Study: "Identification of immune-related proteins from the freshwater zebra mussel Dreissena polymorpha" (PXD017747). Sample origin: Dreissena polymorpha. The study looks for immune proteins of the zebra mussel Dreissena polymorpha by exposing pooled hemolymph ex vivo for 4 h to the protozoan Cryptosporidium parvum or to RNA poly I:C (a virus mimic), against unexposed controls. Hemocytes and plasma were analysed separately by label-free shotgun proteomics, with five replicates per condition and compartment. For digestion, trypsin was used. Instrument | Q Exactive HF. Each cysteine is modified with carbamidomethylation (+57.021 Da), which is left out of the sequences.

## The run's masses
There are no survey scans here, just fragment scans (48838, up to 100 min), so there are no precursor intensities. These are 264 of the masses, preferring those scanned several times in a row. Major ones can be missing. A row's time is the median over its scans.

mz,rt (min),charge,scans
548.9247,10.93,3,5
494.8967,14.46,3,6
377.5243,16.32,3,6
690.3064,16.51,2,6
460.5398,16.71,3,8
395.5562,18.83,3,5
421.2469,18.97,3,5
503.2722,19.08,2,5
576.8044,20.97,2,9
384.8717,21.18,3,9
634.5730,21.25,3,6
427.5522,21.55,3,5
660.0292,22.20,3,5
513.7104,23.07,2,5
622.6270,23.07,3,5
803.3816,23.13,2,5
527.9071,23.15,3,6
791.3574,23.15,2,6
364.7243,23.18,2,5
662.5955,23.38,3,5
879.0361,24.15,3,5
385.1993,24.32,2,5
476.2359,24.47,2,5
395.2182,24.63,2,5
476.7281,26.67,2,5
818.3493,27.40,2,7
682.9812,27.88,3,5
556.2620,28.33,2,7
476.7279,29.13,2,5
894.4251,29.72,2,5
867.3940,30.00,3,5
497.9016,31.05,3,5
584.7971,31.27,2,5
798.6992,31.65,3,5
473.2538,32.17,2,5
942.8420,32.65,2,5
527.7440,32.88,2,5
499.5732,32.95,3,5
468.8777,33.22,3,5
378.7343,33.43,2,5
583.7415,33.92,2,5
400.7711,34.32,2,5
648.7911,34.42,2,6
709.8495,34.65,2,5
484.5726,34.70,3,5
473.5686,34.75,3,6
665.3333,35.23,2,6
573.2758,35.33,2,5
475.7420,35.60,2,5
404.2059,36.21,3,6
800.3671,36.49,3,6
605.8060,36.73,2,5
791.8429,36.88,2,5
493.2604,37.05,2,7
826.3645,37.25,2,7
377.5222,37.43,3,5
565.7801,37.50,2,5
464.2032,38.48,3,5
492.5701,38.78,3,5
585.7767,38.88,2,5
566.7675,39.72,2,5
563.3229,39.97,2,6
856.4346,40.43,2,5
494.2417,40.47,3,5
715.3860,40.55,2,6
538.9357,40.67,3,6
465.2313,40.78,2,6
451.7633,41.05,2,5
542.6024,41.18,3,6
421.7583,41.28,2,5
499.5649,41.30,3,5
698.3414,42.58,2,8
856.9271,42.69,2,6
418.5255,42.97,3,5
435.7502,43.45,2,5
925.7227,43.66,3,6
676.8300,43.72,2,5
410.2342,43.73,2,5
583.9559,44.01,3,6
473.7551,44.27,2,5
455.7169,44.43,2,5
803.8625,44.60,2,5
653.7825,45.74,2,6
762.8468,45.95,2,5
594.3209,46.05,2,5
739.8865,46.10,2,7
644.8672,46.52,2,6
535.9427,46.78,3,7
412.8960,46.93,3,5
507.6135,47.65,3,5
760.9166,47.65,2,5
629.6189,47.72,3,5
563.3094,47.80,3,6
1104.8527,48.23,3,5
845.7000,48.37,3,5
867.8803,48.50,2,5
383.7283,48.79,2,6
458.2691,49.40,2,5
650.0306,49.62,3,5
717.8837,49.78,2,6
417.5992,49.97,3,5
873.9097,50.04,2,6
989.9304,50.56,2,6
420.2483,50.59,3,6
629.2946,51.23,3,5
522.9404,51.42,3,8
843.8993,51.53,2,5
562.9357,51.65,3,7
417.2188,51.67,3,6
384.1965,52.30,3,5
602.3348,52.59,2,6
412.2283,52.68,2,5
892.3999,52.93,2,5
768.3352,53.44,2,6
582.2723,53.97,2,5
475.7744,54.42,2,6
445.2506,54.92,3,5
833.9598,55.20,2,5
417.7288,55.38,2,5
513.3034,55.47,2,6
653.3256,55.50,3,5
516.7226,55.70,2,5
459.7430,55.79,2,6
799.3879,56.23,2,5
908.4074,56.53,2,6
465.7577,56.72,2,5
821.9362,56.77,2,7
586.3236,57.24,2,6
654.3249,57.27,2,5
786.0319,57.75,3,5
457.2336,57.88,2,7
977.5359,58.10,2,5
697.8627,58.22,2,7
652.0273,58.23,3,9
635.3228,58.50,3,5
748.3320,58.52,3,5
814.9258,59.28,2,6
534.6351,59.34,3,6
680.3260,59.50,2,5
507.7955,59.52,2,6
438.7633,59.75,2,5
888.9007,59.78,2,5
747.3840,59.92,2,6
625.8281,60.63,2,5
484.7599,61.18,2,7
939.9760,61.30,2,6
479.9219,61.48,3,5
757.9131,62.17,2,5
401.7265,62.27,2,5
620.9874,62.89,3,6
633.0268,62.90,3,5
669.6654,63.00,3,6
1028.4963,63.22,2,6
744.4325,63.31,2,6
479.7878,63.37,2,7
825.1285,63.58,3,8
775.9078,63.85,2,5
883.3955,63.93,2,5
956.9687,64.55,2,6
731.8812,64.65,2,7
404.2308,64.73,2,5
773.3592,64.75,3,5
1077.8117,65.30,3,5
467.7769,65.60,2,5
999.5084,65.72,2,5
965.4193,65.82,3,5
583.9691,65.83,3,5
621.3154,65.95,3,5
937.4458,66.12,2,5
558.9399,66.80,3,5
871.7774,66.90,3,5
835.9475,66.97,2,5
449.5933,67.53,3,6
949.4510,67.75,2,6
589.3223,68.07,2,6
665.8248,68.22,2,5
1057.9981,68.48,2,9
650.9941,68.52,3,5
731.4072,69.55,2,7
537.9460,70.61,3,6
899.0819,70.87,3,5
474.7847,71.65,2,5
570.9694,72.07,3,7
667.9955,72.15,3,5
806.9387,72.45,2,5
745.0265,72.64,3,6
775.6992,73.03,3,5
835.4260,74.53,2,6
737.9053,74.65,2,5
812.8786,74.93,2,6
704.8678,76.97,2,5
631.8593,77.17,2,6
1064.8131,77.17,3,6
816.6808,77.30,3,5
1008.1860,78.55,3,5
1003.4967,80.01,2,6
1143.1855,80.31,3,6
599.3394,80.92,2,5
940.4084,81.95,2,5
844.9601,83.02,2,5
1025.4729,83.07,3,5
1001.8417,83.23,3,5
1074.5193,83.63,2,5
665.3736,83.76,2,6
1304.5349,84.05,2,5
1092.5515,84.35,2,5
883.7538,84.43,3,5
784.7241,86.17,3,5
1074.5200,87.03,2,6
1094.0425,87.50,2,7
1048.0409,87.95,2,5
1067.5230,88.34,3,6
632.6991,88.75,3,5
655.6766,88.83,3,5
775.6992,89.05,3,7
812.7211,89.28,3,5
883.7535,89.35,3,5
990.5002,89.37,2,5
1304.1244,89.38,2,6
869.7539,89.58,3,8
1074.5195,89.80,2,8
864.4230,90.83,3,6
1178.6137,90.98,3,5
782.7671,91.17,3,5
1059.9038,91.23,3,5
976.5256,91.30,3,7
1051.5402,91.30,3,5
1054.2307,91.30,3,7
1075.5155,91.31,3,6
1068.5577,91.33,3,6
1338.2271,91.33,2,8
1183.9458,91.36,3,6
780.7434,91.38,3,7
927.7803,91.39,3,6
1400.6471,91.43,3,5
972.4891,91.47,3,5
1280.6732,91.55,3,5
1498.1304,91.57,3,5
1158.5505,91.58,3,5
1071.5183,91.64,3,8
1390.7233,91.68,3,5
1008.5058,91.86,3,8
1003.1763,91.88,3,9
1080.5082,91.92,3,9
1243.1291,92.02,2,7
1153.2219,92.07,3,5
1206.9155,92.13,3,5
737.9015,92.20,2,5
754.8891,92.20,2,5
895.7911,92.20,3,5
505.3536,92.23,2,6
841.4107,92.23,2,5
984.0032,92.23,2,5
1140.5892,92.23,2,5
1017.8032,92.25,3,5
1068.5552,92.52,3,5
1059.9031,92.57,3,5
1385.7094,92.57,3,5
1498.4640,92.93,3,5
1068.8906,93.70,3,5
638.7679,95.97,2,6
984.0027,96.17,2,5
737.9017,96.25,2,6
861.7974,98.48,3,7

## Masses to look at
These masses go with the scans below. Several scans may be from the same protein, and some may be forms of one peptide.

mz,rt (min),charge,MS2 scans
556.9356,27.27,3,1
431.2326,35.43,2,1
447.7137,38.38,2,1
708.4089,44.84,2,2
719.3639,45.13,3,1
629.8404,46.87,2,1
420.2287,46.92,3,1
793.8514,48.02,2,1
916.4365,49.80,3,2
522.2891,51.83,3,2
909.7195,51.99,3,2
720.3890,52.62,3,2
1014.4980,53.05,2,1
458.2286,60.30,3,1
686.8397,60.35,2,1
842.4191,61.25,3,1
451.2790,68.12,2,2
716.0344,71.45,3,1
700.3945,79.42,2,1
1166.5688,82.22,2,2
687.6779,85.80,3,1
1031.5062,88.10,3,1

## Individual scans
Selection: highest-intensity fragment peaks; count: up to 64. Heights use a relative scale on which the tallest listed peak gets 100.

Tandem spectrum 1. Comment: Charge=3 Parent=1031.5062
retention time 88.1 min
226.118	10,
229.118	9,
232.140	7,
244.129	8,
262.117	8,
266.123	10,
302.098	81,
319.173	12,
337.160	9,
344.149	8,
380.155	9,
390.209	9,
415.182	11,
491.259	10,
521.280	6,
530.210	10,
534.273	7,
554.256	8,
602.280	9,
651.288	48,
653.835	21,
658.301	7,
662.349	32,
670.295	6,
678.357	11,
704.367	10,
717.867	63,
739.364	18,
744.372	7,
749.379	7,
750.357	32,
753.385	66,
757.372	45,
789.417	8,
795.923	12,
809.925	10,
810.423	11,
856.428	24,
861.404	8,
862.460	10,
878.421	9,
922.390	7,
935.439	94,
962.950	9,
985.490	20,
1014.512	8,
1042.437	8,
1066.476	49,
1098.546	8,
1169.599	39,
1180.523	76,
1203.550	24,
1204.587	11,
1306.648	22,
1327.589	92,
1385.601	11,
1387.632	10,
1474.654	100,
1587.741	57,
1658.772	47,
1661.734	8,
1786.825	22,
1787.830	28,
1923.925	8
Assignment: DADLDKVVELAHQALFFNMGQVCTAGSR - 0.99
Explained peaks:
226.118	10 ?,
229.118	9 int(DL),
232.140	7 ?,
244.129	8 int(DK),
262.117	8 int(FN),
266.123	10 int(HQ),
302.098	81 b3,
319.173	12 y3,
337.160	9 int(AHQ),
344.149	8 ?,
380.155	9 ?,
390.209	9 y4,
415.182	11 b4,
491.259	10 y5,
521.280	6 ?,
530.210	10 b5,
534.273	7 ?,
554.256	8 ?,
602.280	9 ?,
651.288	48 y6,
653.835	21 b12²⁺,
658.301	7 b6,
662.349	32 ?,
670.295	6 ?,
678.357	11 ?,
704.367	10 ?,
717.867	63 b13²⁺,
739.364	18 b7-H2O,
744.372	7 b14-H2O²⁺,
749.379	7 ?,
750.357	32 y7,
753.385	66 b14²⁺,
757.372	45 b7,
789.417	8 ?,
795.923	12 ?,
809.925	10 b15²⁺,
810.423	11 b15²⁺+i,
856.428	24 ?,
861.404	8 ?,
862.460	10 ?,
878.421	9 y8,
922.390	7 ?,
935.439	94 y9,
962.950	9 ?,
985.490	20 b9,
1014.512	8 ?,
1042.437	8 ?,
1066.476	49 y10,
1098.546	8 ?,
1169.599	39 b11,
1180.523	76 y11,
1203.550	24 ?,
1204.587	11 ?,
1306.648	22 b12,
1327.589	92 y12,
1385.601	11 ?,
1387.632	10 ?,
1474.654	100 y13,
1587.741	57 y14,
1658.772	47 y15,
1661.734	8 ?,
1786.825	22 y16,
1787.830	28 y16+i,
1923.925	8 ?

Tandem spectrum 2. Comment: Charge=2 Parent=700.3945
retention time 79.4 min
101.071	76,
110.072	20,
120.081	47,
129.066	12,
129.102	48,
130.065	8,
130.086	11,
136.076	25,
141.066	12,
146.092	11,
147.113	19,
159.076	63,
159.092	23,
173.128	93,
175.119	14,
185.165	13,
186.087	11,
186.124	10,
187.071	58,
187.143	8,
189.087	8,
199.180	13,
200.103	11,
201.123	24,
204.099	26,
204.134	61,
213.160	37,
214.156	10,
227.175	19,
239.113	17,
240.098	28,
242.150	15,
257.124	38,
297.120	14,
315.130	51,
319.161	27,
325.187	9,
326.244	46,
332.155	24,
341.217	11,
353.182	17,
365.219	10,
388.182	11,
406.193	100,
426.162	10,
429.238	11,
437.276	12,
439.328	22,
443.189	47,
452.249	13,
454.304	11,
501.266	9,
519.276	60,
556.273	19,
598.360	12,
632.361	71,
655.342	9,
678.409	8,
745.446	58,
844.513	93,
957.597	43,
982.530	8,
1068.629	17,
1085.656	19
Assignment: none found

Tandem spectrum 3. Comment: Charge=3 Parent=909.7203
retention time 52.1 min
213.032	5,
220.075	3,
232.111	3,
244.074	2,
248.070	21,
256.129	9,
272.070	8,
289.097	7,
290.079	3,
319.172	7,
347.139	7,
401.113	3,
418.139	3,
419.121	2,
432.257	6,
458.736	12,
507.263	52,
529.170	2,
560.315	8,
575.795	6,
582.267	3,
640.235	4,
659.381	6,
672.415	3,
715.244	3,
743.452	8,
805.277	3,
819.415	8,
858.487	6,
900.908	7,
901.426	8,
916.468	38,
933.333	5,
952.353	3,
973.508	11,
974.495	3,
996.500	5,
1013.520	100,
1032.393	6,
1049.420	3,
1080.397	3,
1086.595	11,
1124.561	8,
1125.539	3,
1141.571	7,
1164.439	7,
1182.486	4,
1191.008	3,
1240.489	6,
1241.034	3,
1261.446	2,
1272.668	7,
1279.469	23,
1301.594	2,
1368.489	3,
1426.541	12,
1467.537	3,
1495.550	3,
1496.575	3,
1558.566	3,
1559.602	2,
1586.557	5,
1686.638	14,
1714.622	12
Assignment: SCVQCEREDDFCQPPCVQLGSR - 0.99
Explained peaks:
213.032	5 ?,
220.075	3 a2,
232.111	3 ?,
244.074	2 ?,
248.070	21 b2,
256.129	9 ?,
272.070	8 int(CE-H2O),
289.097	7 int(QC),
290.079	3 int(CE),
319.172	7 y3,
347.139	7 b3,
401.113	3 ?,
418.139	3 int(QCE),
419.121	2 ?,
432.257	6 y4,
458.736	12 y8²⁺,
507.263	52 y9²⁺,
529.170	2 ?,
560.315	8 y5,
575.795	6 ?,
582.267	3 int(PPCVQ),
640.235	4 b10²⁺,
659.381	6 y6,
672.415	3 ?,
715.244	3 ?,
743.452	8 ?,
805.277	3 ?,
819.415	8 y7,
858.487	6 ?,
900.908	7 ?,
901.426	8 ?,
916.468	38 y8,
933.333	5 ?,
952.353	3 ?,
973.508	11 ?,
974.495	3 ?,
996.500	5 y9-NH3,
1013.520	100 y9,
1032.393	6 b8-NH3,
1049.420	3 b8,
1080.397	3 ?,
1086.595	11 ?,
1124.561	8 y10-NH3,
1125.539	3 ?,
1141.571	7 y10,
1164.439	7 b9,
1182.486	4 y19-NH3²⁺,
1191.008	3 y19²⁺,
1240.489	6 ?,
1241.034	3 ?,
1261.446	2 b10-H2O,
1272.668	7 ?,
1279.469	23 b10,
1301.594	2 ?,
1368.489	3 ?,
1426.541	12 b11,
1467.537	3 ?,
1495.550	3 ?,
1496.575	3 ?,
1558.566	3 a12,
1559.602	2 ?,
1586.557	5 b12,
1686.638	14 a13,
1714.622	12 b13

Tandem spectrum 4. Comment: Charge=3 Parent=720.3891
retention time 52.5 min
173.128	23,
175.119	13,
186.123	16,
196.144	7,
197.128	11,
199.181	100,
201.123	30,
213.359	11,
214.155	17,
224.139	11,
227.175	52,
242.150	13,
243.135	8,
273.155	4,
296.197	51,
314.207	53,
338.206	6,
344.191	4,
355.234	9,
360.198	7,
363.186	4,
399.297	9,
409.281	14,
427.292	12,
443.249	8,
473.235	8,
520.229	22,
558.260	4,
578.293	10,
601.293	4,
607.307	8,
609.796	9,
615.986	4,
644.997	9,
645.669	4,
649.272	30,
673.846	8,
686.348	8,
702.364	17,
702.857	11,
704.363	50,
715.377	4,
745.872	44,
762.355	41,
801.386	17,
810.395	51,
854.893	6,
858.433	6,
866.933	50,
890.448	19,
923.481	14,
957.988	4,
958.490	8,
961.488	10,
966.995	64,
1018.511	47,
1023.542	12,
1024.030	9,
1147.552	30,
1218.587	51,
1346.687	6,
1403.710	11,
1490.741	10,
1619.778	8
Assignment: ILSLIESGKAEGAKLECGGAR - 0.99
Explained peaks:
173.128	23 int(LS-CO),
175.119	13 y1,
186.123	16 int(GK),
196.144	7 ?,
197.128	11 ?,
199.181	100 a2,
201.123	30 int(LS),
213.359	11 ?,
214.155	17 ?,
224.139	11 ?,
227.175	52 b2,
242.150	13 ?,
243.135	8 int(IE),
273.155	4 int(SGK),
296.197	51 b3-H2O,
314.207	53 b3,
338.206	6 ?,
344.191	4 int(SGKA),
355.234	9 ?,
360.198	7 y4,
363.186	4 ?,
399.297	9 a4,
409.281	14 b4-H2O,
427.292	12 b4,
443.249	8 int(SLIE),
473.235	8 ?,
520.229	22 y5,
558.260	4 ?,
578.293	10 ?,
601.293	4 ?,
607.307	8 ?,
609.796	9 y12²⁺,
615.986	4 y18³⁺,
644.997	9 y19³⁺,
645.669	4 ?,
649.272	30 y6,
673.846	8 y13²⁺,
686.348	8 ?,
702.364	17 ?,
702.857	11 ?,
704.363	50 ?,
715.377	4 ?,
745.872	44 y15²⁺,
762.355	41 y7,
801.386	17 y16-H2O²⁺,
810.395	51 y16²⁺,
854.893	6 ?,
858.433	6 ?,
866.933	50 y17²⁺,
890.448	19 y8,
923.481	14 y18²⁺,
957.988	4 y19-H2O²⁺,
958.490	8 y19-H2O²⁺+i,
961.488	10 y9,
966.995	64 y19²⁺,
1018.511	47 y10,
1023.542	12 y20²⁺,
1024.030	9 ?,
1147.552	30 y11,
1218.587	51 y12,
1346.687	6 y13,
1403.710	11 y14,
1490.741	10 y15,
1619.778	8 y16
Another precursor seems to contribute: QLIVGVNKM[Oxidation]DNTEPPFSEK, charge 3, m/z 721.37; its peaks: 242.150: b2 | 355.234: b3 | 363.186: y3 | 607.307: y5 | 704.363: y6

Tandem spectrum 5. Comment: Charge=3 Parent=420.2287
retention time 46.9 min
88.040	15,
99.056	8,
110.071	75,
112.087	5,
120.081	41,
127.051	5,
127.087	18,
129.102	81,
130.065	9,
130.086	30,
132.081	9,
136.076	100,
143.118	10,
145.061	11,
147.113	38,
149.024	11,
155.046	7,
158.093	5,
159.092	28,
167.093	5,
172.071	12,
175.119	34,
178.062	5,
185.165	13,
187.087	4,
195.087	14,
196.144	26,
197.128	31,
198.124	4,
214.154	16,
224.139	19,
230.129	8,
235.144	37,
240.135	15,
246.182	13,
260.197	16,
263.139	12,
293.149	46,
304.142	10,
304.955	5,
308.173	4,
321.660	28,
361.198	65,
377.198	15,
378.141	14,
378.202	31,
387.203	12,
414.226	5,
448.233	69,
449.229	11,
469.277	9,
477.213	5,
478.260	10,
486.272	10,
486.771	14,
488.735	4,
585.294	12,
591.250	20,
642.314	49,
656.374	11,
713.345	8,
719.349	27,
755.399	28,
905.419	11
Assignment: QLYVLGHAAMR - 0.99
Explained peaks:
88.040	15 ?,
99.056	8 ?,
110.071	75 imm. H,
112.087	5 imm. R-NH3,
120.081	41 ?,
127.051	5 ?,
127.087	18 ?,
129.102	81 ?,
130.065	9 ?,
130.086	30 ?,
132.081	9 ?,
136.076	100 imm. Y,
143.118	10 ?,
145.061	11 ?,
147.113	38 ?,
149.024	11 ?,
155.046	7 ?,
158.093	5 y1-NH3,
159.092	28 ?,
167.093	5 int(GH-CO),
172.071	12 ?,
175.119	34 y1,
178.062	5 ?,
185.165	13 ?,
187.087	4 ?,
195.087	14 int(GH),
196.144	26 ?,
197.128	31 ?,
198.124	4 ?,
214.154	16 a2,
224.139	19 b2-H2O,
230.129	8 ?,
235.144	37 int(YV-CO),
240.135	15 ?,
246.182	13 ?,
260.197	16 ?,
263.139	12 int(YV),
293.149	46 y5²⁺,
304.142	10 ?,
304.955	5 ?,
308.173	4 int(LGH),
321.660	28 y6²⁺,
361.198	65 ?,
377.198	15 y3,
378.141	14 ?,
378.202	31 y7²⁺,
387.203	12 b3-H2O,
414.226	5 parent-H2O³⁺,
448.233	69 y4,
449.229	11 ?,
469.277	9 ?,
477.213	5 ?,
478.260	10 ?,
486.272	10 b4-H2O,
486.771	14 ?,
488.735	4 ?,
585.294	12 y5,
591.250	20 ?,
642.314	49 y6,
656.374	11 b6-H2O,
713.345	8 ?,
719.349	27 ?,
755.399	28 y7,
905.419	11 ?

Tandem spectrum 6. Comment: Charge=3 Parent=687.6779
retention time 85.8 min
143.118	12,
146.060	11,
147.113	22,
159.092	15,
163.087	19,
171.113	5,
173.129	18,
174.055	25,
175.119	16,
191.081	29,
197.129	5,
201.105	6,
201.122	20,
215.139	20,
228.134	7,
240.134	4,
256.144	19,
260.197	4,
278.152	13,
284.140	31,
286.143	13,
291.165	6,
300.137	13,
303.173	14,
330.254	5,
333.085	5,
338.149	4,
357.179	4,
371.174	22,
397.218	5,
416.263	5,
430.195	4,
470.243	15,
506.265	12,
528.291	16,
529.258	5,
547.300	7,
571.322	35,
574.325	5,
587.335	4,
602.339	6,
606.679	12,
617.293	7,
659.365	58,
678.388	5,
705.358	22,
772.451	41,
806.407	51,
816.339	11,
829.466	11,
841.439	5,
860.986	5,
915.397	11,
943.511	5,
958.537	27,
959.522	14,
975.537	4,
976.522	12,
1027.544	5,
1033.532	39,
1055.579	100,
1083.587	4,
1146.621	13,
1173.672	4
Assignment: GDLCPMAAVIGGITAQEVMK - 0.99
Explained peaks:
143.118	12 ?,
146.060	11 ?,
147.113	22 y1,
159.092	15 ?,
163.087	19 ?,
171.113	5 ?,
173.129	18 ?,
174.055	25 ?,
175.119	16 ?,
191.081	29 ?,
197.129	5 ?,
201.105	6 ?,
201.122	20 ?,
215.139	20 ?,
228.134	7 int(IGG),
240.134	4 ?,
256.144	19 ?,
260.197	4 ?,
278.152	13 y2,
284.140	31 ?,
286.143	13 b3,
291.165	6 ?,
300.137	13 int(PMA),
303.173	14 ?,
330.254	5 ?,
333.085	5 ?,
338.149	4 ?,
357.179	4 int(QEV),
371.174	22 int(LCP),
397.218	5 ?,
416.263	5 ?,
430.195	4 int(TAQE),
470.243	15 int(PMAAV),
506.265	12 y4,
528.291	16 ?,
529.258	5 ?,
547.300	7 ?,
571.322	35 ?,
574.325	5 ?,
587.335	4 ?,
602.339	6 ?,
606.679	12 ?,
617.293	7 y5-NH3,
659.365	58 ?,
678.388	5 ?,
705.358	22 y6,
772.451	41 ?,
806.407	51 y7,
816.339	11 b8,
829.466	11 ?,
841.439	5 ?,
860.986	5 ?,
915.397	11 b9,
943.511	5 ?,
958.537	27 ?,
959.522	14 ?,
975.537	4 ?,
976.522	12 y9,
1027.544	5 ?,
1033.532	39 y10,
1055.579	100 ?,
1083.587	4 ?,
1146.621	13 y11,
1173.672	4 ?

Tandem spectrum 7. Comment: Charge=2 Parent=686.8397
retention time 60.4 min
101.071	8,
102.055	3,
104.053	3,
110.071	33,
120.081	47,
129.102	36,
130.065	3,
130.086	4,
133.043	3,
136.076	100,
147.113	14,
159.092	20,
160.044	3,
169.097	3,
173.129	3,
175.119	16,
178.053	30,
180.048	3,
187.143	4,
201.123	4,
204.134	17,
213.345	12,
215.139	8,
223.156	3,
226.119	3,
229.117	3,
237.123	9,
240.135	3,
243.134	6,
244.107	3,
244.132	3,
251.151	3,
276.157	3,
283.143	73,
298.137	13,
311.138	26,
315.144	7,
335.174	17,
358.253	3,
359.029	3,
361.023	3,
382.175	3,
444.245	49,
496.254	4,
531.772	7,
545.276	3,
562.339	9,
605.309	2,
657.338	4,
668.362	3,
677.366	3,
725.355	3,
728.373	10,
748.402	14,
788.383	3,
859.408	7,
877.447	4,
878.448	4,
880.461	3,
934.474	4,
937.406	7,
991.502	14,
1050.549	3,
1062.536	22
Assignment: YFAGWADKVMGK - 0.99
Explained peaks:
101.071	8 ?,
102.055	3 ?,
104.053	3 imm. M,
110.071	33 ?,
120.081	47 imm. F,
129.102	36 y1-H2O,
130.065	3 ?,
130.086	4 y1-NH3,
133.043	3 ?,
136.076	100 imm. Y,
147.113	14 y1,
159.092	20 imm. W,
160.044	3 ?,
169.097	3 ?,
173.129	3 ?,
175.119	16 ?,
178.053	30 ?,
180.048	3 ?,
187.143	4 ?,
201.123	4 ?,
204.134	17 y2,
213.345	12 ?,
215.139	8 ?,
223.156	3 ?,
226.119	3 ?,
229.117	3 ?,
237.123	9 ?,
240.135	3 ?,
243.134	6 ?,
244.107	3 int(GW),
244.132	3 ?,
251.151	3 ?,
276.157	3 ?,
283.143	73 a2,
298.137	13 ?,
311.138	26 b2,
315.144	7 int(AGW),
335.174	17 y3,
358.253	3 ?,
359.029	3 ?,
361.023	3 ?,
382.175	3 b3,
444.245	49 ?,
496.254	4 y9²⁺,
531.772	7 y10²⁺,
545.276	3 ?,
562.339	9 y5,
605.309	2 y11²⁺,
657.338	4 ?,
668.362	3 ?,
677.366	3 y6,
725.355	3 ?,
728.373	10 ?,
748.402	14 y7,
788.383	3 ?,
859.408	7 ?,
877.447	4 ?,
878.448	4 ?,
880.461	3 ?,
934.474	4 y8,
937.406	7 ?,
991.502	14 y9,
1050.549	3 ?,
1062.536	22 y10

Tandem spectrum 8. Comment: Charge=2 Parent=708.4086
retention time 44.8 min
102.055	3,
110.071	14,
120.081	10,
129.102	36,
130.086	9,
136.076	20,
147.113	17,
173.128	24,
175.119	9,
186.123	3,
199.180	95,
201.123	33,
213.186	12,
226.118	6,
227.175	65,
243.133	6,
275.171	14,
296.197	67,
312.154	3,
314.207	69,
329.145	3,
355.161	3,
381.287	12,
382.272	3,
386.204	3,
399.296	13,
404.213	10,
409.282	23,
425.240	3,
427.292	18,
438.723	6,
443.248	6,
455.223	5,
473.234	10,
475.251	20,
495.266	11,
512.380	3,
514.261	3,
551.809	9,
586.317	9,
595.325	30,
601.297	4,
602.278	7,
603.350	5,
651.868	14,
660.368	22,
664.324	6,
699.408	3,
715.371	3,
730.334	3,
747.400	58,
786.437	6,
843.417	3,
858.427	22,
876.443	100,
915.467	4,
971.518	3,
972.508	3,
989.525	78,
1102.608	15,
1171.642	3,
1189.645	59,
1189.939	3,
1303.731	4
Against scan 4, the neutral mass is about 743.34 Da lighter. Recurring here: that scan's b2, b3 and b4. Moved by the same mass: that scan's y10 to 275.171 (y3 here), y11 to 404.213 (y4 here), y12 to 475.251 (y5 here), y13 to 603.350 (y6 here), y14 to 660.368 (y7 here).
Assignment: ILSLIESGKAEGAK - 0.99
Explained peaks:
102.055	3 imm. E,
110.071	14 ?,
120.081	10 ?,
129.102	36 y1-H2O,
130.086	9 y1-NH3,
136.076	20 ?,
147.113	17 y1,
173.128	24 ?,
175.119	9 ?,
186.123	3 int(GK),
199.180	95 a2,
201.123	33 y2-NH3,
213.186	12 ?,
226.118	6 ?,
227.175	65 b2,
243.133	6 int(IE),
275.171	14 y3,
296.197	67 b3-H2O,
312.154	3 ?,
314.207	69 b3,
329.145	3 int(AEGA),
355.161	3 ?,
381.287	12 ?,
382.272	3 ?,
386.204	3 y4-H2O,
399.296	13 a4,
404.213	10 y4,
409.282	23 b4-H2O,
425.240	3 ?,
427.292	18 b4,
438.723	6 y9²⁺,
443.248	6 int(SLIE),
455.223	5 ?,
473.234	10 ?,
475.251	20 y5,
495.266	11 y10²⁺,
512.380	3 ?,
514.261	3 ?,
551.809	9 y11²⁺,
586.317	9 y6-NH3,
595.325	30 y12²⁺,
601.297	4 ?,
602.278	7 ?,
603.350	5 y6,
651.868	14 y13²⁺,
660.368	22 y7,
664.324	6 ?,
699.408	3 parent-H2O²⁺,
715.371	3 ?,
730.334	3 ?,
747.400	58 y8,
786.437	6 ?,
843.417	3 ?,
858.427	22 y9-H2O,
876.443	100 y9,
915.467	4 ?,
971.518	3 y10-H2O,
972.508	3 y10-NH3,
989.525	78 y10,
1102.608	15 y11,
1171.642	3 y12-H2O,
1189.645	59 y12,
1189.939	3 ?,
1303.731	4 ?

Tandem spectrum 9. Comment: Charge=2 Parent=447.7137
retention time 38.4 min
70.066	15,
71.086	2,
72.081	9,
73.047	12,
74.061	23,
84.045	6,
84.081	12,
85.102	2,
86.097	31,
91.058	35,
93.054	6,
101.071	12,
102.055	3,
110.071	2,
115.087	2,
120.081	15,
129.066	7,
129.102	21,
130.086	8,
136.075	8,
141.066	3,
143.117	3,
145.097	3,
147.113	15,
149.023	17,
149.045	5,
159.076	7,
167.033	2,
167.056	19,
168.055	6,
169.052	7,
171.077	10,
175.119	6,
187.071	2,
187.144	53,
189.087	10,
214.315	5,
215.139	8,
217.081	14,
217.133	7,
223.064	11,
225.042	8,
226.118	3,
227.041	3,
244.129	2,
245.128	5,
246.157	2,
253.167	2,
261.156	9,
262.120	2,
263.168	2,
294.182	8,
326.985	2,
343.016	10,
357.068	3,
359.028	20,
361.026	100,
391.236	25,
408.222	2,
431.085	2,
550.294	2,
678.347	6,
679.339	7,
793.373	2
Assignment: TDATDPFK - 0.98
Explained peaks:
70.066	15 imm. P,
71.086	2 ?,
72.081	9 ?,
73.047	12 ?,
74.061	23 a1,
84.045	6 ?,
84.081	12 imm. K-NH3,
85.102	2 ?,
86.097	31 ?,
91.058	35 ?,
93.054	6 ?,
101.071	12 ?,
102.055	3 ?,
110.071	2 ?,
115.087	2 ?,
120.081	15 imm. F,
129.066	7 ?,
129.102	21 y1-H2O,
130.086	8 y1-NH3,
136.075	8 ?,
141.066	3 ?,
143.117	3 ?,
145.097	3 ?,
147.113	15 y1,
149.023	17 ?,
149.045	5 ?,
159.076	7 ?,
167.033	2 ?,
167.056	19 ?,
168.055	6 ?,
169.052	7 ?,
171.077	10 ?,
175.119	6 ?,
187.071	2 ?,
187.144	53 ?,
189.087	10 a2,
214.315	5 ?,
215.139	8 ?,
217.081	14 b2,
217.133	7 ?,
223.064	11 ?,
225.042	8 ?,
226.118	3 ?,
227.041	3 ?,
244.129	2 ?,
245.128	5 ?,
246.157	2 ?,
253.167	2 ?,
261.156	9 ?,
262.120	2 ?,
263.168	2 ?,
294.182	8 y2,
326.985	2 ?,
343.016	10 ?,
357.068	3 ?,
359.028	20 ?,
361.026	100 ?,
391.236	25 y3,
408.222	2 ?,
431.085	2 ?,
550.294	2 ?,
678.347	6 y6,
679.339	7 ?,
793.373	2 y7

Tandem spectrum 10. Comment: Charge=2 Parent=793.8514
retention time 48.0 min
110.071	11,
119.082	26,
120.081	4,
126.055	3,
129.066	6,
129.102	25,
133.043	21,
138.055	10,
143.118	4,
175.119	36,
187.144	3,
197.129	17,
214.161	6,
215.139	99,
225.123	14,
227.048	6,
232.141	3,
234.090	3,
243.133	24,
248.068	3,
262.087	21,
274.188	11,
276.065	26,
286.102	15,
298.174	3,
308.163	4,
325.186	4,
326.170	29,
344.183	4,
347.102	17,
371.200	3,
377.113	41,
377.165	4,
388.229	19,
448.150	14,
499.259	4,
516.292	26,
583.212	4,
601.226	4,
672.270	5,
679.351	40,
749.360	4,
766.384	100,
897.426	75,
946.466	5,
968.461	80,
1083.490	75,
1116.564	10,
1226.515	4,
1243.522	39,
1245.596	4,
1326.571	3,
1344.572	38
Assignment: EITCDAMSYQNVR - 0.99
Explained peaks:
110.071	11 ?,
119.082	26 ?,
120.081	4 ?,
126.055	3 ?,
129.066	6 ?,
129.102	25 ?,
133.043	21 imm. C(cam),
138.055	10 ?,
143.118	4 ?,
175.119	36 y1,
187.144	3 ?,
197.129	17 ?,
214.161	6 ?,
215.139	99 a2,
225.123	14 b2-H2O,
227.048	6 ?,
232.141	3 ?,
234.090	3 int(TC-CO),
243.133	24 b2,
248.068	3 int(CD-CO),
262.087	21 int(TC),
274.188	11 y2,
276.065	26 int(CD),
286.102	15 ?,
298.174	3 ?,
308.163	4 ?,
325.186	4 ?,
326.170	29 b3-H2O,
344.183	4 b3,
347.102	17 int(CDA),
371.200	3 y3-NH3,
377.113	41 int(TCD),
377.165	4 ?,
388.229	19 y3,
448.150	14 int(TCDA),
499.259	4 y4-NH3,
516.292	26 y4,
583.212	4 ?,
601.226	4 b5-H2O,
672.270	5 b6-H2O,
679.351	40 y5,
749.360	4 y6-NH3,
766.384	100 y6,
897.426	75 y7,
946.466	5 ?,
968.461	80 y8,
1083.490	75 y9,
1116.564	10 ?,
1226.515	4 ?,
1243.522	39 y10,
1245.596	4 ?,
1326.571	3 ?,
1344.572	38 y11

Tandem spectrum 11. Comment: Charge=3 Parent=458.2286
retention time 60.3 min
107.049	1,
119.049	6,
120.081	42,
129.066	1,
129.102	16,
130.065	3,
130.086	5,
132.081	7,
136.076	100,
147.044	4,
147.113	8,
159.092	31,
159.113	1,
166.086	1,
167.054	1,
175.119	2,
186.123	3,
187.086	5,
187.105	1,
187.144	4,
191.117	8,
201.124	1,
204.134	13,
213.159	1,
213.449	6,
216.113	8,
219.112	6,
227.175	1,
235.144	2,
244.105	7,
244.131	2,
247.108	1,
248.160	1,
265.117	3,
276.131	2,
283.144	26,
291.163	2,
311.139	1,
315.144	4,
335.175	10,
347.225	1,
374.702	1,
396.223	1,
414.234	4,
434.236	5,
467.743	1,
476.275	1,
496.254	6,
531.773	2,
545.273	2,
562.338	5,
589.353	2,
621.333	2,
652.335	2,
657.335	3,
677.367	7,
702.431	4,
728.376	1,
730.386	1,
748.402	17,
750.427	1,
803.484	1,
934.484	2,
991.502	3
The same neutral mass as scan 7, at another charge and at about the same time. Recurring here: that scan's y3, y5, y6, y7, y8, y9, y9²⁺ and y10²⁺.
Assignment: YFAGWADKVMGK - 0.99
Explained peaks:
107.049	1 ?,
119.049	6 ?,
120.081	42 imm. F,
129.066	1 int(AG),
129.102	16 y1-H2O,
130.065	3 ?,
130.086	5 y1-NH3,
132.081	7 ?,
136.076	100 imm. Y,
147.044	4 ?,
147.113	8 y1,
159.092	31 imm. W,
159.113	1 ?,
166.086	1 ?,
167.054	1 ?,
175.119	2 ?,
186.123	3 y2-H2O,
187.086	5 ?,
187.105	1 y2-NH3,
187.144	4 ?,
191.117	8 int(FA-CO),
201.124	1 ?,
204.134	13 y2,
213.159	1 ?,
213.449	6 ?,
216.113	8 ?,
219.112	6 int(FA),
227.175	1 ?,
235.144	2 ?,
244.105	7 ?,
244.131	2 int(DK),
247.108	1 ?,
248.160	1 ?,
265.117	3 ?,
276.131	2 ?,
283.144	26 a2,
291.163	2 ?,
311.139	1 b2,
315.144	4 int(AGW),
335.175	10 y3,
347.225	1 ?,
374.702	1 y7²⁺,
396.223	1 ?,
414.234	4 int(ADKV),
434.236	5 ?,
467.743	1 y8²⁺,
476.275	1 ?,
496.254	6 y9²⁺,
531.773	2 y10²⁺,
545.273	2 ?,
562.338	5 y5,
589.353	2 ?,
621.333	2 ?,
652.335	2 ?,
657.335	3 ?,
677.367	7 y6,
702.431	4 ?,
728.376	1 ?,
730.386	1 y7-H2O,
748.402	17 y7,
750.427	1 ?,
803.484	1 ?,
934.484	2 y8,
991.502	3 y9

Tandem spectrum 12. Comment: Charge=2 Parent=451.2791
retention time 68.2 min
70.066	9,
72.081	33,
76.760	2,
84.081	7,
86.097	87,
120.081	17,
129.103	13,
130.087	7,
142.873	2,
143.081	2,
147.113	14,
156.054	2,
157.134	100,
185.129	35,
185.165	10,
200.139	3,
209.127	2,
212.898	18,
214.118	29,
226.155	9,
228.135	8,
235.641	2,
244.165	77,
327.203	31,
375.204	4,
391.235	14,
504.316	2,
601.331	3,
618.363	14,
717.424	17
Assignment: not identified

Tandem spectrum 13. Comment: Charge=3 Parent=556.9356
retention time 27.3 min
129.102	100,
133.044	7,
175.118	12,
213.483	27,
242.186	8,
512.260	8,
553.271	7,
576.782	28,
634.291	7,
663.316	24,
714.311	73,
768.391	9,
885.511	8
Assignment: LKCDEGFRPYNNR - 0.99
Explained peaks:
129.102	100 ?,
133.044	7 imm. C(cam),
175.118	12 y1,
213.483	27 ?,
242.186	8 b2,
512.260	8 y8²⁺,
553.271	7 ?,
576.782	28 y9²⁺,
634.291	7 y10²⁺,
663.316	24 y5,
714.311	73 y11²⁺,
768.391	9 ?,
885.511	8 ?

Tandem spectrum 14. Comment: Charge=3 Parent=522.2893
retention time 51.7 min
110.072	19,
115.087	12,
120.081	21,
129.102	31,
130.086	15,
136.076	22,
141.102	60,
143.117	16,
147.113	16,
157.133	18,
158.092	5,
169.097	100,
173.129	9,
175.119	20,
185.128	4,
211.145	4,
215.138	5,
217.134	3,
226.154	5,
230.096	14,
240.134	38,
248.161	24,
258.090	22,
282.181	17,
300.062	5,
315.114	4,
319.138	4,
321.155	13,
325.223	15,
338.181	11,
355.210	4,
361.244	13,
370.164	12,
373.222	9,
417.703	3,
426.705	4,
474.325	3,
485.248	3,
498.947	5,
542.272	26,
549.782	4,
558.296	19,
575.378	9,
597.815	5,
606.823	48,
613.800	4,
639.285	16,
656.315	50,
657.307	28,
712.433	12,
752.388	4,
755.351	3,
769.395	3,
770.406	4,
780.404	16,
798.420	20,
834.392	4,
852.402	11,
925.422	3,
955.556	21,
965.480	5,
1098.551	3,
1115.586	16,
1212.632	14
Assignment: APALPCGSVHTILTK - 0.99
Explained peaks:
110.072	19 imm. H,
115.087	12 ?,
120.081	21 ?,
129.102	31 y1-H2O,
130.086	15 y1-NH3,
136.076	22 ?,
141.102	60 a2,
143.117	16 ?,
147.113	16 y1,
157.133	18 int(AL-CO),
158.092	5 ?,
169.097	100 b2,
173.129	9 ?,
175.119	20 ?,
185.128	4 int(AL),
211.145	4 int(LP),
215.138	5 int(TI),
217.134	3 ?,
226.154	5 ?,
230.096	14 int(PC-CO),
240.134	38 b3,
248.161	24 y2,
258.090	22 int(PC),
282.181	17 int(PAL),
300.062	5 ?,
315.114	4 int(PCG),
319.138	4 ?,
321.155	13 ?,
325.223	15 ?,
338.181	11 ?,
355.210	4 ?,
361.244	13 y3,
370.164	12 ?,
373.222	9 ?,
417.703	3 ?,
426.705	4 ?,
474.325	3 y4,
485.248	3 ?,
498.947	5 ?,
542.272	26 ?,
549.782	4 y10-NH3²⁺,
558.296	19 y10²⁺,
575.378	9 y5,
597.815	5 y11-H2O²⁺,
606.823	48 y11²⁺,
613.800	4 ?,
639.285	16 ?,
656.315	50 ?,
657.307	28 ?,
712.433	12 y6,
752.388	4 ?,
755.351	3 ?,
769.395	3 ?,
770.406	4 ?,
780.404	16 ?,
798.420	20 ?,
834.392	4 ?,
852.402	11 ?,
925.422	3 ?,
955.556	21 y9,
965.480	5 ?,
1098.551	3 y10-NH3,
1115.586	16 y10,
1212.632	14 y11
Another precursor seems to contribute: KPFPPGSSINGFYR, charge 3, m/z 522.94; its peaks: 175.119: y1 | 226.154: b2 | 338.181: y2 | 373.222: b3 | 485.248: y3 | 542.272: y4 | 656.315: y5 | 769.395: y6

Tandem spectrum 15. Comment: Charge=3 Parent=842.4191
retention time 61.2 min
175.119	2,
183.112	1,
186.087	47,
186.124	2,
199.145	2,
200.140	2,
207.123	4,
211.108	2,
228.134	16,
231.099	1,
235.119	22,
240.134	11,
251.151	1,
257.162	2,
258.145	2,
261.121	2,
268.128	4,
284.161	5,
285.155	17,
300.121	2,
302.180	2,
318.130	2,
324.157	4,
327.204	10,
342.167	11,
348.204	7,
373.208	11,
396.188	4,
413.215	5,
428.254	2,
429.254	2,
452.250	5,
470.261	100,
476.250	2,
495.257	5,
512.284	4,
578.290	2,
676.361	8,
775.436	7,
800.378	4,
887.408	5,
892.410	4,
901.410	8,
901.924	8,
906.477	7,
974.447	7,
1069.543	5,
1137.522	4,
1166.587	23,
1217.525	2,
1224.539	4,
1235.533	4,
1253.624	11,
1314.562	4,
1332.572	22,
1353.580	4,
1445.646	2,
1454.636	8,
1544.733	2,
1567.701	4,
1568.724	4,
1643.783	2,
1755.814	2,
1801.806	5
Assignment: ANVQVVIPHLTESYSSSQDPPEK - 0.99
Explained peaks:
175.119	2 ?,
183.112	1 ?,
186.087	47 b2,
186.124	2 ?,
199.145	2 int(VV),
200.140	2 int(VQ-CO),
207.123	4 int(PH-CO),
211.108	2 ?,
228.134	16 int(VQ),
231.099	1 int(TE),
235.119	22 int(PH),
240.134	11 ?,
251.151	1 int(HL),
257.162	2 a3,
258.145	2 y2-H2O,
261.121	2 ?,
268.128	4 b3-NH3,
284.161	5 ?,
285.155	17 b3,
300.121	2 int(TES-H2O),
302.180	2 ?,
318.130	2 int(TES),
324.157	4 int(PPE),
327.204	10 int(VQV),
342.167	11 ?,
348.204	7 int(IPH),
373.208	11 y3,
396.188	4 b4-NH3,
413.215	5 b4,
428.254	2 ?,
429.254	2 ?,
452.250	5 y4-H2O,
470.261	100 y4,
476.250	2 ?,
495.257	5 b5-NH3,
512.284	4 b5,
578.290	2 int(PHLTE),
676.361	8 ?,
775.436	7 ?,
800.378	4 y7,
887.408	5 y8,
892.410	4 y16-H2O²⁺,
901.410	8 y16²⁺,
901.924	8 ?,
906.477	7 ?,
974.447	7 y9,
1069.543	5 ?,
1137.522	4 ?,
1166.587	23 ?,
1217.525	2 ?,
1224.539	4 y11,
1235.533	4 ?,
1253.624	11 ?,
1314.562	4 ?,
1332.572	22 ?,
1353.580	4 y12,
1445.646	2 ?,
1454.636	8 y13,
1544.733	2 ?,
1567.701	4 y14,
1568.724	4 ?,
1643.783	2 ?,
1755.814	2 ?,
1801.806	5 y16
Another precursor seems to contribute: LSTESPYMVTVETAR, charge 2, m/z 842.42; its peaks: 175.119: y1 | 476.250: y4 | 676.361: y6 | 775.436: y7 | 906.477: y8 | 1166.587: y10 | 1253.624: y11

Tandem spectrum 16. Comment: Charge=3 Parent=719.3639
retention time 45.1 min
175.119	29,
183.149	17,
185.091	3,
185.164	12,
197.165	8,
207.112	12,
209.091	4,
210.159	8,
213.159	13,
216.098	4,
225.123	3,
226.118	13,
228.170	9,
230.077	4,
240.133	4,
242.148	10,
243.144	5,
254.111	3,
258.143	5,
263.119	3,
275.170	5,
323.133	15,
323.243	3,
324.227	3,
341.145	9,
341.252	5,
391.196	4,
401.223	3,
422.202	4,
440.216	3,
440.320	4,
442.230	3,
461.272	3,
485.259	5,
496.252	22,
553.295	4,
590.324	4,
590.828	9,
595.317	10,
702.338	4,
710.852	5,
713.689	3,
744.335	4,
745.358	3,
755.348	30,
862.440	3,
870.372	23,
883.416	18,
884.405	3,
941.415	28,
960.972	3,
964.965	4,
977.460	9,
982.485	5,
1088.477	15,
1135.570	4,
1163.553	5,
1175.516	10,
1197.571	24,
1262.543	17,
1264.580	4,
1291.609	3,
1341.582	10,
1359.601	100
Assignment: KVLVDNKPSSFADCVSYAR - 0.99
Explained peaks:
175.119	29 y1,
183.149	17 ?,
185.091	3 int(PS),
185.164	12 int(VL-CO),
197.165	8 ?,
207.112	12 ?,
209.091	4 ?,
210.159	8 b2-H2O,
213.159	13 int(VL),
216.098	4 ?,
225.123	3 ?,
226.118	13 ?,
228.170	9 b2,
230.077	4 int(DN),
240.133	4 ?,
242.148	10 ?,
243.144	5 int(NK),
254.111	3 ?,
258.143	5 ?,
263.119	3 ?,
275.170	5 ?,
323.133	15 ?,
323.243	3 b3-H2O,
324.227	3 b3-NH3,
341.145	9 ?,
341.252	5 b3,
391.196	4 ?,
401.223	3 ?,
422.202	4 ?,
440.216	3 ?,
440.320	4 b4,
442.230	3 int(LVDN),
461.272	3 ?,
485.259	5 ?,
496.252	22 y4,
553.295	4 ?,
590.324	4 ?,
590.828	9 ?,
595.317	10 y5,
702.338	4 ?,
710.852	5 ?,
713.689	3 parent-NH3³⁺,
744.335	4 ?,
745.358	3 ?,
755.348	30 y6,
862.440	3 ?,
870.372	23 y7,
883.416	18 ?,
884.405	3 ?,
941.415	28 y8,
960.972	3 ?,
964.965	4 y17²⁺,
977.460	9 ?,
982.485	5 b18-H2O²⁺,
1088.477	15 y9,
1135.570	4 ?,
1163.553	5 ?,
1175.516	10 y10,
1197.571	24 ?,
1262.543	17 y11,
1264.580	4 ?,
1291.609	3 ?,
1341.582	10 y12-H2O,
1359.601	100 y12

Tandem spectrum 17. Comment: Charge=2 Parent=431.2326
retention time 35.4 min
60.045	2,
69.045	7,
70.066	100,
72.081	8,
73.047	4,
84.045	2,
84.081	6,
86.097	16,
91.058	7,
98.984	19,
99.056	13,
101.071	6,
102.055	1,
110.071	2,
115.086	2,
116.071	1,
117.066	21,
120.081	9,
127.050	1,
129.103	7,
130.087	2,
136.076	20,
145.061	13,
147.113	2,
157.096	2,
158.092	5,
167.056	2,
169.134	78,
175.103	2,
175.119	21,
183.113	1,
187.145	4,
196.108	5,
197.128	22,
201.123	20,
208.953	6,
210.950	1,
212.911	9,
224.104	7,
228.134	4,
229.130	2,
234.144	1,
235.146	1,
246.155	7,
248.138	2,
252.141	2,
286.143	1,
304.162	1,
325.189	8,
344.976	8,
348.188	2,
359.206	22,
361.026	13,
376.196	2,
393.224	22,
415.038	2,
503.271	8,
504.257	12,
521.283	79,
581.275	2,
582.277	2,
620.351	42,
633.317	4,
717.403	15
Assignment: GSPVQFAR - 0.99
Explained peaks:
60.045	2 imm. S,
69.045	7 ?,
70.066	100 imm. P,
72.081	8 imm. V,
73.047	4 ?,
84.045	2 imm. Q-NH3,
84.081	6 ?,
86.097	16 ?,
91.058	7 ?,
98.984	19 ?,
99.056	13 ?,
101.071	6 imm. Q,
102.055	1 ?,
110.071	2 ?,
115.086	2 ?,
116.071	1 ?,
117.066	21 a2,
120.081	9 imm. F,
127.050	1 b2-H2O,
129.103	7 ?,
130.087	2 ?,
136.076	20 ?,
145.061	13 b2,
147.113	2 ?,
157.096	2 ?,
158.092	5 y1-NH3,
167.056	2 ?,
169.134	78 int(PV-CO),
175.103	2 ?,
175.119	21 y1,
183.113	1 ?,
187.145	4 ?,
196.108	5 ?,
197.128	22 int(PV),
201.123	20 ?,
208.953	6 ?,
210.950	1 ?,
212.911	9 ?,
224.104	7 b3-H2O,
228.134	4 int(VQ),
229.130	2 y2-NH3,
234.144	1 ?,
235.146	1 ?,
246.155	7 y2,
248.138	2 ?,
252.141	2 ?,
286.143	1 ?,
304.162	1 ?,
325.189	8 int(PVQ),
344.976	8 ?,
348.188	2 ?,
359.206	22 y6²⁺,
361.026	13 ?,
376.196	2 y3-NH3,
393.224	22 y3,
415.038	2 ?,
503.271	8 y4-H2O,
504.257	12 y4-NH3,
521.283	79 y4,
581.275	2 ?,
582.277	2 ?,
620.351	42 y5,
633.317	4 ?,
717.403	15 y6

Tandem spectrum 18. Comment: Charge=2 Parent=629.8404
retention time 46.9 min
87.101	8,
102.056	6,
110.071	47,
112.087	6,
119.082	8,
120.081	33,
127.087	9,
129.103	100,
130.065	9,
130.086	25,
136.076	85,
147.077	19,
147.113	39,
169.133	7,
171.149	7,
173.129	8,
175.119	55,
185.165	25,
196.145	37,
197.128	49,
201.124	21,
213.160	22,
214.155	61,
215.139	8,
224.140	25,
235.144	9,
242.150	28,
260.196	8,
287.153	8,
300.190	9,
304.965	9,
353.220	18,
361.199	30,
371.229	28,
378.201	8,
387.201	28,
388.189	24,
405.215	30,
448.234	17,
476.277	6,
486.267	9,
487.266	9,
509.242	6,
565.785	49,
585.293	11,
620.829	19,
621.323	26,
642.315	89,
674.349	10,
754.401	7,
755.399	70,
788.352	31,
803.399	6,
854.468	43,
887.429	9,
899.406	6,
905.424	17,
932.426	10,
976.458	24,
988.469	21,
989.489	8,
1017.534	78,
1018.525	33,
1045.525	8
The same neutral mass as scan 5, at another charge and at about the same time. Shared peaks include scan 5's y1, y4, y5, y6, y7 and y7²⁺.
Assignment: QLYVLGHAAMR - 0.99
Explained peaks:
87.101	8 ?,
102.056	6 ?,
110.071	47 imm. H,
112.087	6 imm. R-NH3,
119.082	8 ?,
120.081	33 ?,
127.087	9 ?,
129.103	100 ?,
130.065	9 ?,
130.086	25 ?,
136.076	85 imm. Y,
147.077	19 ?,
147.113	39 ?,
169.133	7 ?,
171.149	7 ?,
173.129	8 ?,
175.119	55 y1,
185.165	25 int(VL-CO),
196.145	37 ?,
197.128	49 ?,
201.124	21 ?,
213.160	22 int(VL),
214.155	61 a2,
215.139	8 ?,
224.140	25 b2-H2O,
235.144	9 ?,
242.150	28 b2,
260.196	8 ?,
287.153	8 ?,
300.190	9 ?,
304.965	9 ?,
353.220	18 ?,
361.199	30 ?,
371.229	28 ?,
378.201	8 y7²⁺,
387.201	28 b3-H2O,
388.189	24 b3-NH3,
405.215	30 b3,
448.234	17 y4,
476.277	6 ?,
486.267	9 b4-H2O,
487.266	9 ?,
509.242	6 ?,
565.785	49 ?,
585.293	11 y5,
620.829	19 parent-H2O²⁺,
621.323	26 parent-NH3²⁺,
642.315	89 y6,
674.349	10 ?,
754.401	7 ?,
755.399	70 y7,
788.352	31 ?,
803.399	6 ?,
854.468	43 y8,
887.429	9 ?,
899.406	6 ?,
905.424	17 ?,
932.426	10 ?,
976.458	24 ?,
988.469	21 ?,
989.489	8 ?,
1017.534	78 y9,
1018.525	33 ?,
1045.525	8 ?

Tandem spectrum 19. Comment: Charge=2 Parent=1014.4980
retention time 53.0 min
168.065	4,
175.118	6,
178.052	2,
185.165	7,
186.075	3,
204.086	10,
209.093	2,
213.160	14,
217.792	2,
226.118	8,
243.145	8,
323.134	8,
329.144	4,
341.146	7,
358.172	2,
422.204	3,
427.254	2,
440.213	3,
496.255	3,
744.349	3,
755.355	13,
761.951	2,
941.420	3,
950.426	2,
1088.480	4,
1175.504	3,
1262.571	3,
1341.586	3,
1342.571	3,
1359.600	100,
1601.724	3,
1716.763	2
Against scan 16, the neutral mass is about 128.09 Da lighter. Shared peaks include scan 16's y1, y4, y6, y8, y9, y10 and y12. Shifted by that mass: scan 16's b3 to 213.160 (b2 here).
Assignment: VLVDNKPSSFADCVSYAR - 0.99
Explained peaks:
168.065	4 ?,
175.118	6 y1,
178.052	2 ?,
185.165	7 a2,
186.075	3 ?,
204.086	10 ?,
209.093	2 ?,
213.160	14 b2,
217.792	2 ?,
226.118	8 ?,
243.145	8 int(NK),
323.134	8 ?,
329.144	4 int(VDN),
341.146	7 ?,
358.172	2 int(DNK),
422.204	3 ?,
427.254	2 b4,
440.213	3 ?,
496.255	3 y4,
744.349	3 y13²⁺,
755.355	13 y6,
761.951	2 ?,
941.420	3 y8,
950.426	2 ?,
1088.480	4 y9,
1175.504	3 y10,
1262.571	3 y11,
1341.586	3 y12-H2O,
1342.571	3 y12-NH3,
1359.600	100 y12,
1601.724	3 y14,
1716.763	2 y15

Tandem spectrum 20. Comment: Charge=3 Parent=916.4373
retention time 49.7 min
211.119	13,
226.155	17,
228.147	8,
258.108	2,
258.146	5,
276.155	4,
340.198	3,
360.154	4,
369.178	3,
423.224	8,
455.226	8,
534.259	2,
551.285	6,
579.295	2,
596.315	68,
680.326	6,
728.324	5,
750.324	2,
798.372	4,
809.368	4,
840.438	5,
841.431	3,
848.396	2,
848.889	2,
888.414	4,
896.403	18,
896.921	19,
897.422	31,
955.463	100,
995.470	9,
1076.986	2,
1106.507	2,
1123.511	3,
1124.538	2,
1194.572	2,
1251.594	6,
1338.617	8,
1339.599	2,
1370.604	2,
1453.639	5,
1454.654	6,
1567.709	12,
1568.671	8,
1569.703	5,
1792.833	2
Assignment: ARPVGDPFDPKNDSGAQVSEEQFEK - 0.99
Explained peaks:
211.119	13 b2-NH3,
226.155	17 int(PK),
228.147	8 b2,
258.108	2 int(EQ),
258.146	5 y2-H2O,
276.155	4 y2,
340.198	3 int(PKN),
360.154	4 int(DPF),
369.178	3 int(PVGD),
423.224	8 y3,
455.226	8 int(DPKN),
534.259	2 y4-NH3,
551.285	6 y4,
579.295	2 b6-NH3,
596.315	68 b6,
680.326	6 y5,
728.324	5 ?,
750.324	2 ?,
798.372	4 ?,
809.368	4 y6,
840.438	5 b8,
841.431	3 ?,
848.396	2 y15²⁺,
848.889	2 ?,
888.414	4 y16-NH3²⁺,
896.403	18 y7,
896.921	19 y16²⁺,
897.422	31 y16²⁺+i,
955.463	100 b9,
995.470	9 y8,
1076.986	2 ?,
1106.507	2 y9-NH3,
1123.511	3 ?,
1124.538	2 ?,
1194.572	2 y10,
1251.594	6 y11,
1338.617	8 y12,
1339.599	2 ?,
1370.604	2 ?,
1453.639	5 y13,
1454.654	6 y13+i,
1567.709	12 ?,
1568.671	8 ?,
1569.703	5 ?,
1792.833	2 y16

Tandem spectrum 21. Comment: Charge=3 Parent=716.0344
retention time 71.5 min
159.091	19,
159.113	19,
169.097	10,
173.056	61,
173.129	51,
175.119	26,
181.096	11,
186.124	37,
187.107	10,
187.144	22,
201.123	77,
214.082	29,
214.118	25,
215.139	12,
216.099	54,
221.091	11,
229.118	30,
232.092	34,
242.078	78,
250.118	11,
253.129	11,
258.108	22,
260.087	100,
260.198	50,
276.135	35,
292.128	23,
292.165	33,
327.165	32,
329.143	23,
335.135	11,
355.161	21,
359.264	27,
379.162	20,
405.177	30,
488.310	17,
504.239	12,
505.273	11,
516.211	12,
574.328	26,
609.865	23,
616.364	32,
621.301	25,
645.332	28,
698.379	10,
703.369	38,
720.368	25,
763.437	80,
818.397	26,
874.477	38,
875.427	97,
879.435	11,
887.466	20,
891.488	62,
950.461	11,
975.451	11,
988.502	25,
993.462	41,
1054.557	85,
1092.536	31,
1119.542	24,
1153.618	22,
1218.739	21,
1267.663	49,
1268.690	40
Assignment: DGSITNYKNVYQFQEVLK - 0.99
Explained peaks:
159.091	19 ?,
159.113	19 ?,
169.097	10 ?,
173.056	61 b2,
173.129	51 int(SI-CO),
175.119	26 ?,
181.096	11 ?,
186.124	37 ?,
187.107	10 ?,
187.144	22 int(IT-CO),
201.123	77 int(SI),
214.082	29 ?,
214.118	25 ?,
215.139	12 int(IT),
216.099	54 int(TN),
221.091	11 ?,
229.118	30 int(EV),
232.092	34 a3,
242.078	78 b3-H2O,
250.118	11 ?,
253.129	11 ?,
258.108	22 int(QE),
260.087	100 b3,
260.198	50 y2,
276.135	35 int(QF),
292.128	23 int(YQ),
292.165	33 int(YK),
327.165	32 ?,
329.143	23 ?,
335.135	11 ?,
355.161	21 b4-H2O,
359.264	27 y3,
379.162	20 int(TNY),
405.177	30 int(FQE),
488.310	17 y4,
504.239	12 ?,
505.273	11 int(YKNV),
516.211	12 ?,
574.328	26 ?,
609.865	23 ?,
616.364	32 y5,
621.301	25 ?,
645.332	28 ?,
698.379	10 y11²⁺,
703.369	38 ?,
720.368	25 ?,
763.437	80 y6,
818.397	26 ?,
874.477	38 y7-NH3,
875.427	97 ?,
879.435	11 b8,
887.466	20 y14²⁺,
891.488	62 y7,
950.461	11 ?,
975.451	11 b9-H2O,
988.502	25 ?,
993.462	41 b9,
1054.557	85 y8,
1092.536	31 b10,
1119.542	24 ?,
1153.618	22 y9,
1218.739	21 ?,
1267.663	49 y10,
1268.690	40 ?
Another precursor seems to contribute: VNDVEIKDIMIGDEASQLR, charge 3, m/z 715.70; its peaks: 175.119: y1 | 214.118: b2 | 329.143: b3 | 574.328: y5 | 703.369: y6 | 818.397: y7 | 875.427: y8 | 988.502: y9 | 1119.542: y10

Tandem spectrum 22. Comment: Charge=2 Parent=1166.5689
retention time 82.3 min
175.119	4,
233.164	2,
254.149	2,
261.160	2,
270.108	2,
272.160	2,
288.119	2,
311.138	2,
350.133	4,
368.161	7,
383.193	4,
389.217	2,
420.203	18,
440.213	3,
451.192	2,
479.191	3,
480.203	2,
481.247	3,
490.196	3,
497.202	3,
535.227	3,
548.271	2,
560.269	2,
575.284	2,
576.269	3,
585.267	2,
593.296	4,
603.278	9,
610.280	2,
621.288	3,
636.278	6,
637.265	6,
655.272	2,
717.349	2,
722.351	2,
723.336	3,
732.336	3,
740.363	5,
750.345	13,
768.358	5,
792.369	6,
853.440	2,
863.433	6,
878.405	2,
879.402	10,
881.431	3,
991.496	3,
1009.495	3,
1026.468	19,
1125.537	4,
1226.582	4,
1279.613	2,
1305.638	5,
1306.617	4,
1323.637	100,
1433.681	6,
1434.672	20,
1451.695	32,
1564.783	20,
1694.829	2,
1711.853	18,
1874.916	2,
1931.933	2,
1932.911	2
Assignment: LGTEGYFIQPTVFSGVTDNMR - 0.99
Explained peaks:
175.119	4 y1,
233.164	2 int(FI-CO),
254.149	2 b3-H2O,
261.160	2 int(FI),
270.108	2 int(GTE-H2O),
272.160	2 b3,
288.119	2 int(GTE),
311.138	2 int(YF),
350.133	4 int(EGY),
368.161	7 int(GYF),
383.193	4 b4-H2O,
389.217	2 int(FIQ),
420.203	18 y3,
440.213	3 b5-H2O,
451.192	2 ?,
479.191	3 ?,
480.203	2 ?,
481.247	3 int(GYFI),
490.196	3 ?,
497.202	3 int(EGYF),
535.227	3 y4,
548.271	2 ?,
560.269	2 ?,
575.284	2 ?,
576.269	3 ?,
585.267	2 ?,
593.296	4 a6,
603.278	9 b6-H2O,
610.280	2 ?,
621.288	3 b6,
636.278	6 y5,
637.265	6 ?,
655.272	2 ?,
717.349	2 ?,
722.351	2 ?,
723.336	3 ?,
732.336	3 ?,
740.363	5 a7,
750.345	13 b7-H2O,
768.358	5 b7,
792.369	6 y7,
853.440	2 ?,
863.433	6 b8-H2O,
878.405	2 ?,
879.402	10 y8,
881.431	3 ?,
991.496	3 b9-H2O,
1009.495	3 b9,
1026.468	19 y9,
1125.537	4 y10,
1226.582	4 y11,
1279.613	2 ?,
1305.638	5 y12-H2O,
1306.617	4 y12-NH3,
1323.637	100 y12,
1433.681	6 y13-H2O,
1434.672	20 y13-NH3,
1451.695	32 y13,
1564.783	20 y14,
1694.829	2 y15-NH3,
1711.853	18 y15,
1874.916	2 y16,
1931.933	2 y17,
1932.911	2 ?

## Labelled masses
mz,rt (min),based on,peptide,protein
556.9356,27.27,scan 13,LKCDEGFRPYNNR,C3/C5 convertase (A0A9D4FB33)
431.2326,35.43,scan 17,GSPVQFAR,C3/C5 convertase (A0A9D4FB33)
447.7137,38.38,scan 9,TDATDPFK,C3/C5 convertase (A0A9D4FB33)
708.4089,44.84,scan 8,ILSLIESGKAEGAK,Omega-crystallin (A0A9D4GGH5)
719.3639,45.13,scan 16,KVLVDNKPSSFADCVSYAR,E1 ubiquitin-activating enzyme (A0A9D4JP70)
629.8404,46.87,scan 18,QLYVLGHAAMR,E1 ubiquitin-activating enzyme (A0A9D4JP70)
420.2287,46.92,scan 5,QLYVLGHAAMR,E1 ubiquitin-activating enzyme (A0A9D4JP70)
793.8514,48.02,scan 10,EITCDAMSYQNVR,C3/C5 convertase (A0A9D4FB33)
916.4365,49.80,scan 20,ARPVGDPFDPKNDSGAQVSEEQFEK,Omega-crystallin (A0A9D4GGH5)
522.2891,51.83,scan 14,APALPCGSVHTILTK,C3/C5 convertase (A0A9D4FB33)
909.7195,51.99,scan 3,SCVQCEREDDFCQPPCVQLGSR,C3/C5 convertase (A0A9D4FB33)
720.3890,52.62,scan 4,ILSLIESGKAEGAKLECGGAR,Omega-crystallin (A0A9D4GGH5)
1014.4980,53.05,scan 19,VLVDNKPSSFADCVSYAR,E1 ubiquitin-activating enzyme (A0A9D4JP70)
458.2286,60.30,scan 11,YFAGWADKVMGK,Omega-crystallin (A0A9D4GGH5)
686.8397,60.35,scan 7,YFAGWADKVMGK,Omega-crystallin (A0A9D4GGH5)
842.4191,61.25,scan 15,ANVQVVIPHLTESYSSSQDPPEK,E1 ubiquitin-activating enzyme (A0A9D4JP70)
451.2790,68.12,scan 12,unassigned,-
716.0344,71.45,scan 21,DGSITNYKNVYQFQEVLK,C3/C5 convertase (A0A9D4FB33)
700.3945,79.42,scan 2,unassigned,-
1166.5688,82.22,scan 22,LGTEGYFIQPTVFSGVTDNMR,Omega-crystallin (A0A9D4GGH5)
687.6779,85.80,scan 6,GDLCPMAAVIGGITAQEVMK,E1 ubiquitin-activating enzyme (A0A9D4JP70)
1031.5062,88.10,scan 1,DADLDKVVELAHQALFFNMGQVCTAGSR,Omega-crystallin (A0A9D4GGH5)

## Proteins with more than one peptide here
- Scans 1, 4, 7, 8, 11, 20 and 22: 6 peptides of Omega-crystallin (DPMN_143512, A0A9D4GGH5). These scans cover residues 127-138, 276-303 and 324-390 of its 495 residues.
- Scans 3, 9, 10, 13, 14, 17 and 21: 7 peptides of C3/C5 convertase (DPMN_149288, A0A9D4FB33). These scans cover residues 16-59, 133-154, 385-392, 452-466 and 539-546 of its 758 residues.
- Scans 5, 6, 15, 16, 18 and 19: 5 peptides of E1 ubiquitin-activating enzyme (DPMN_121144, A0A9D4JP70). These scans cover residues 51-61, 383-402, 597-619 and 685-703 of its 1047 residues.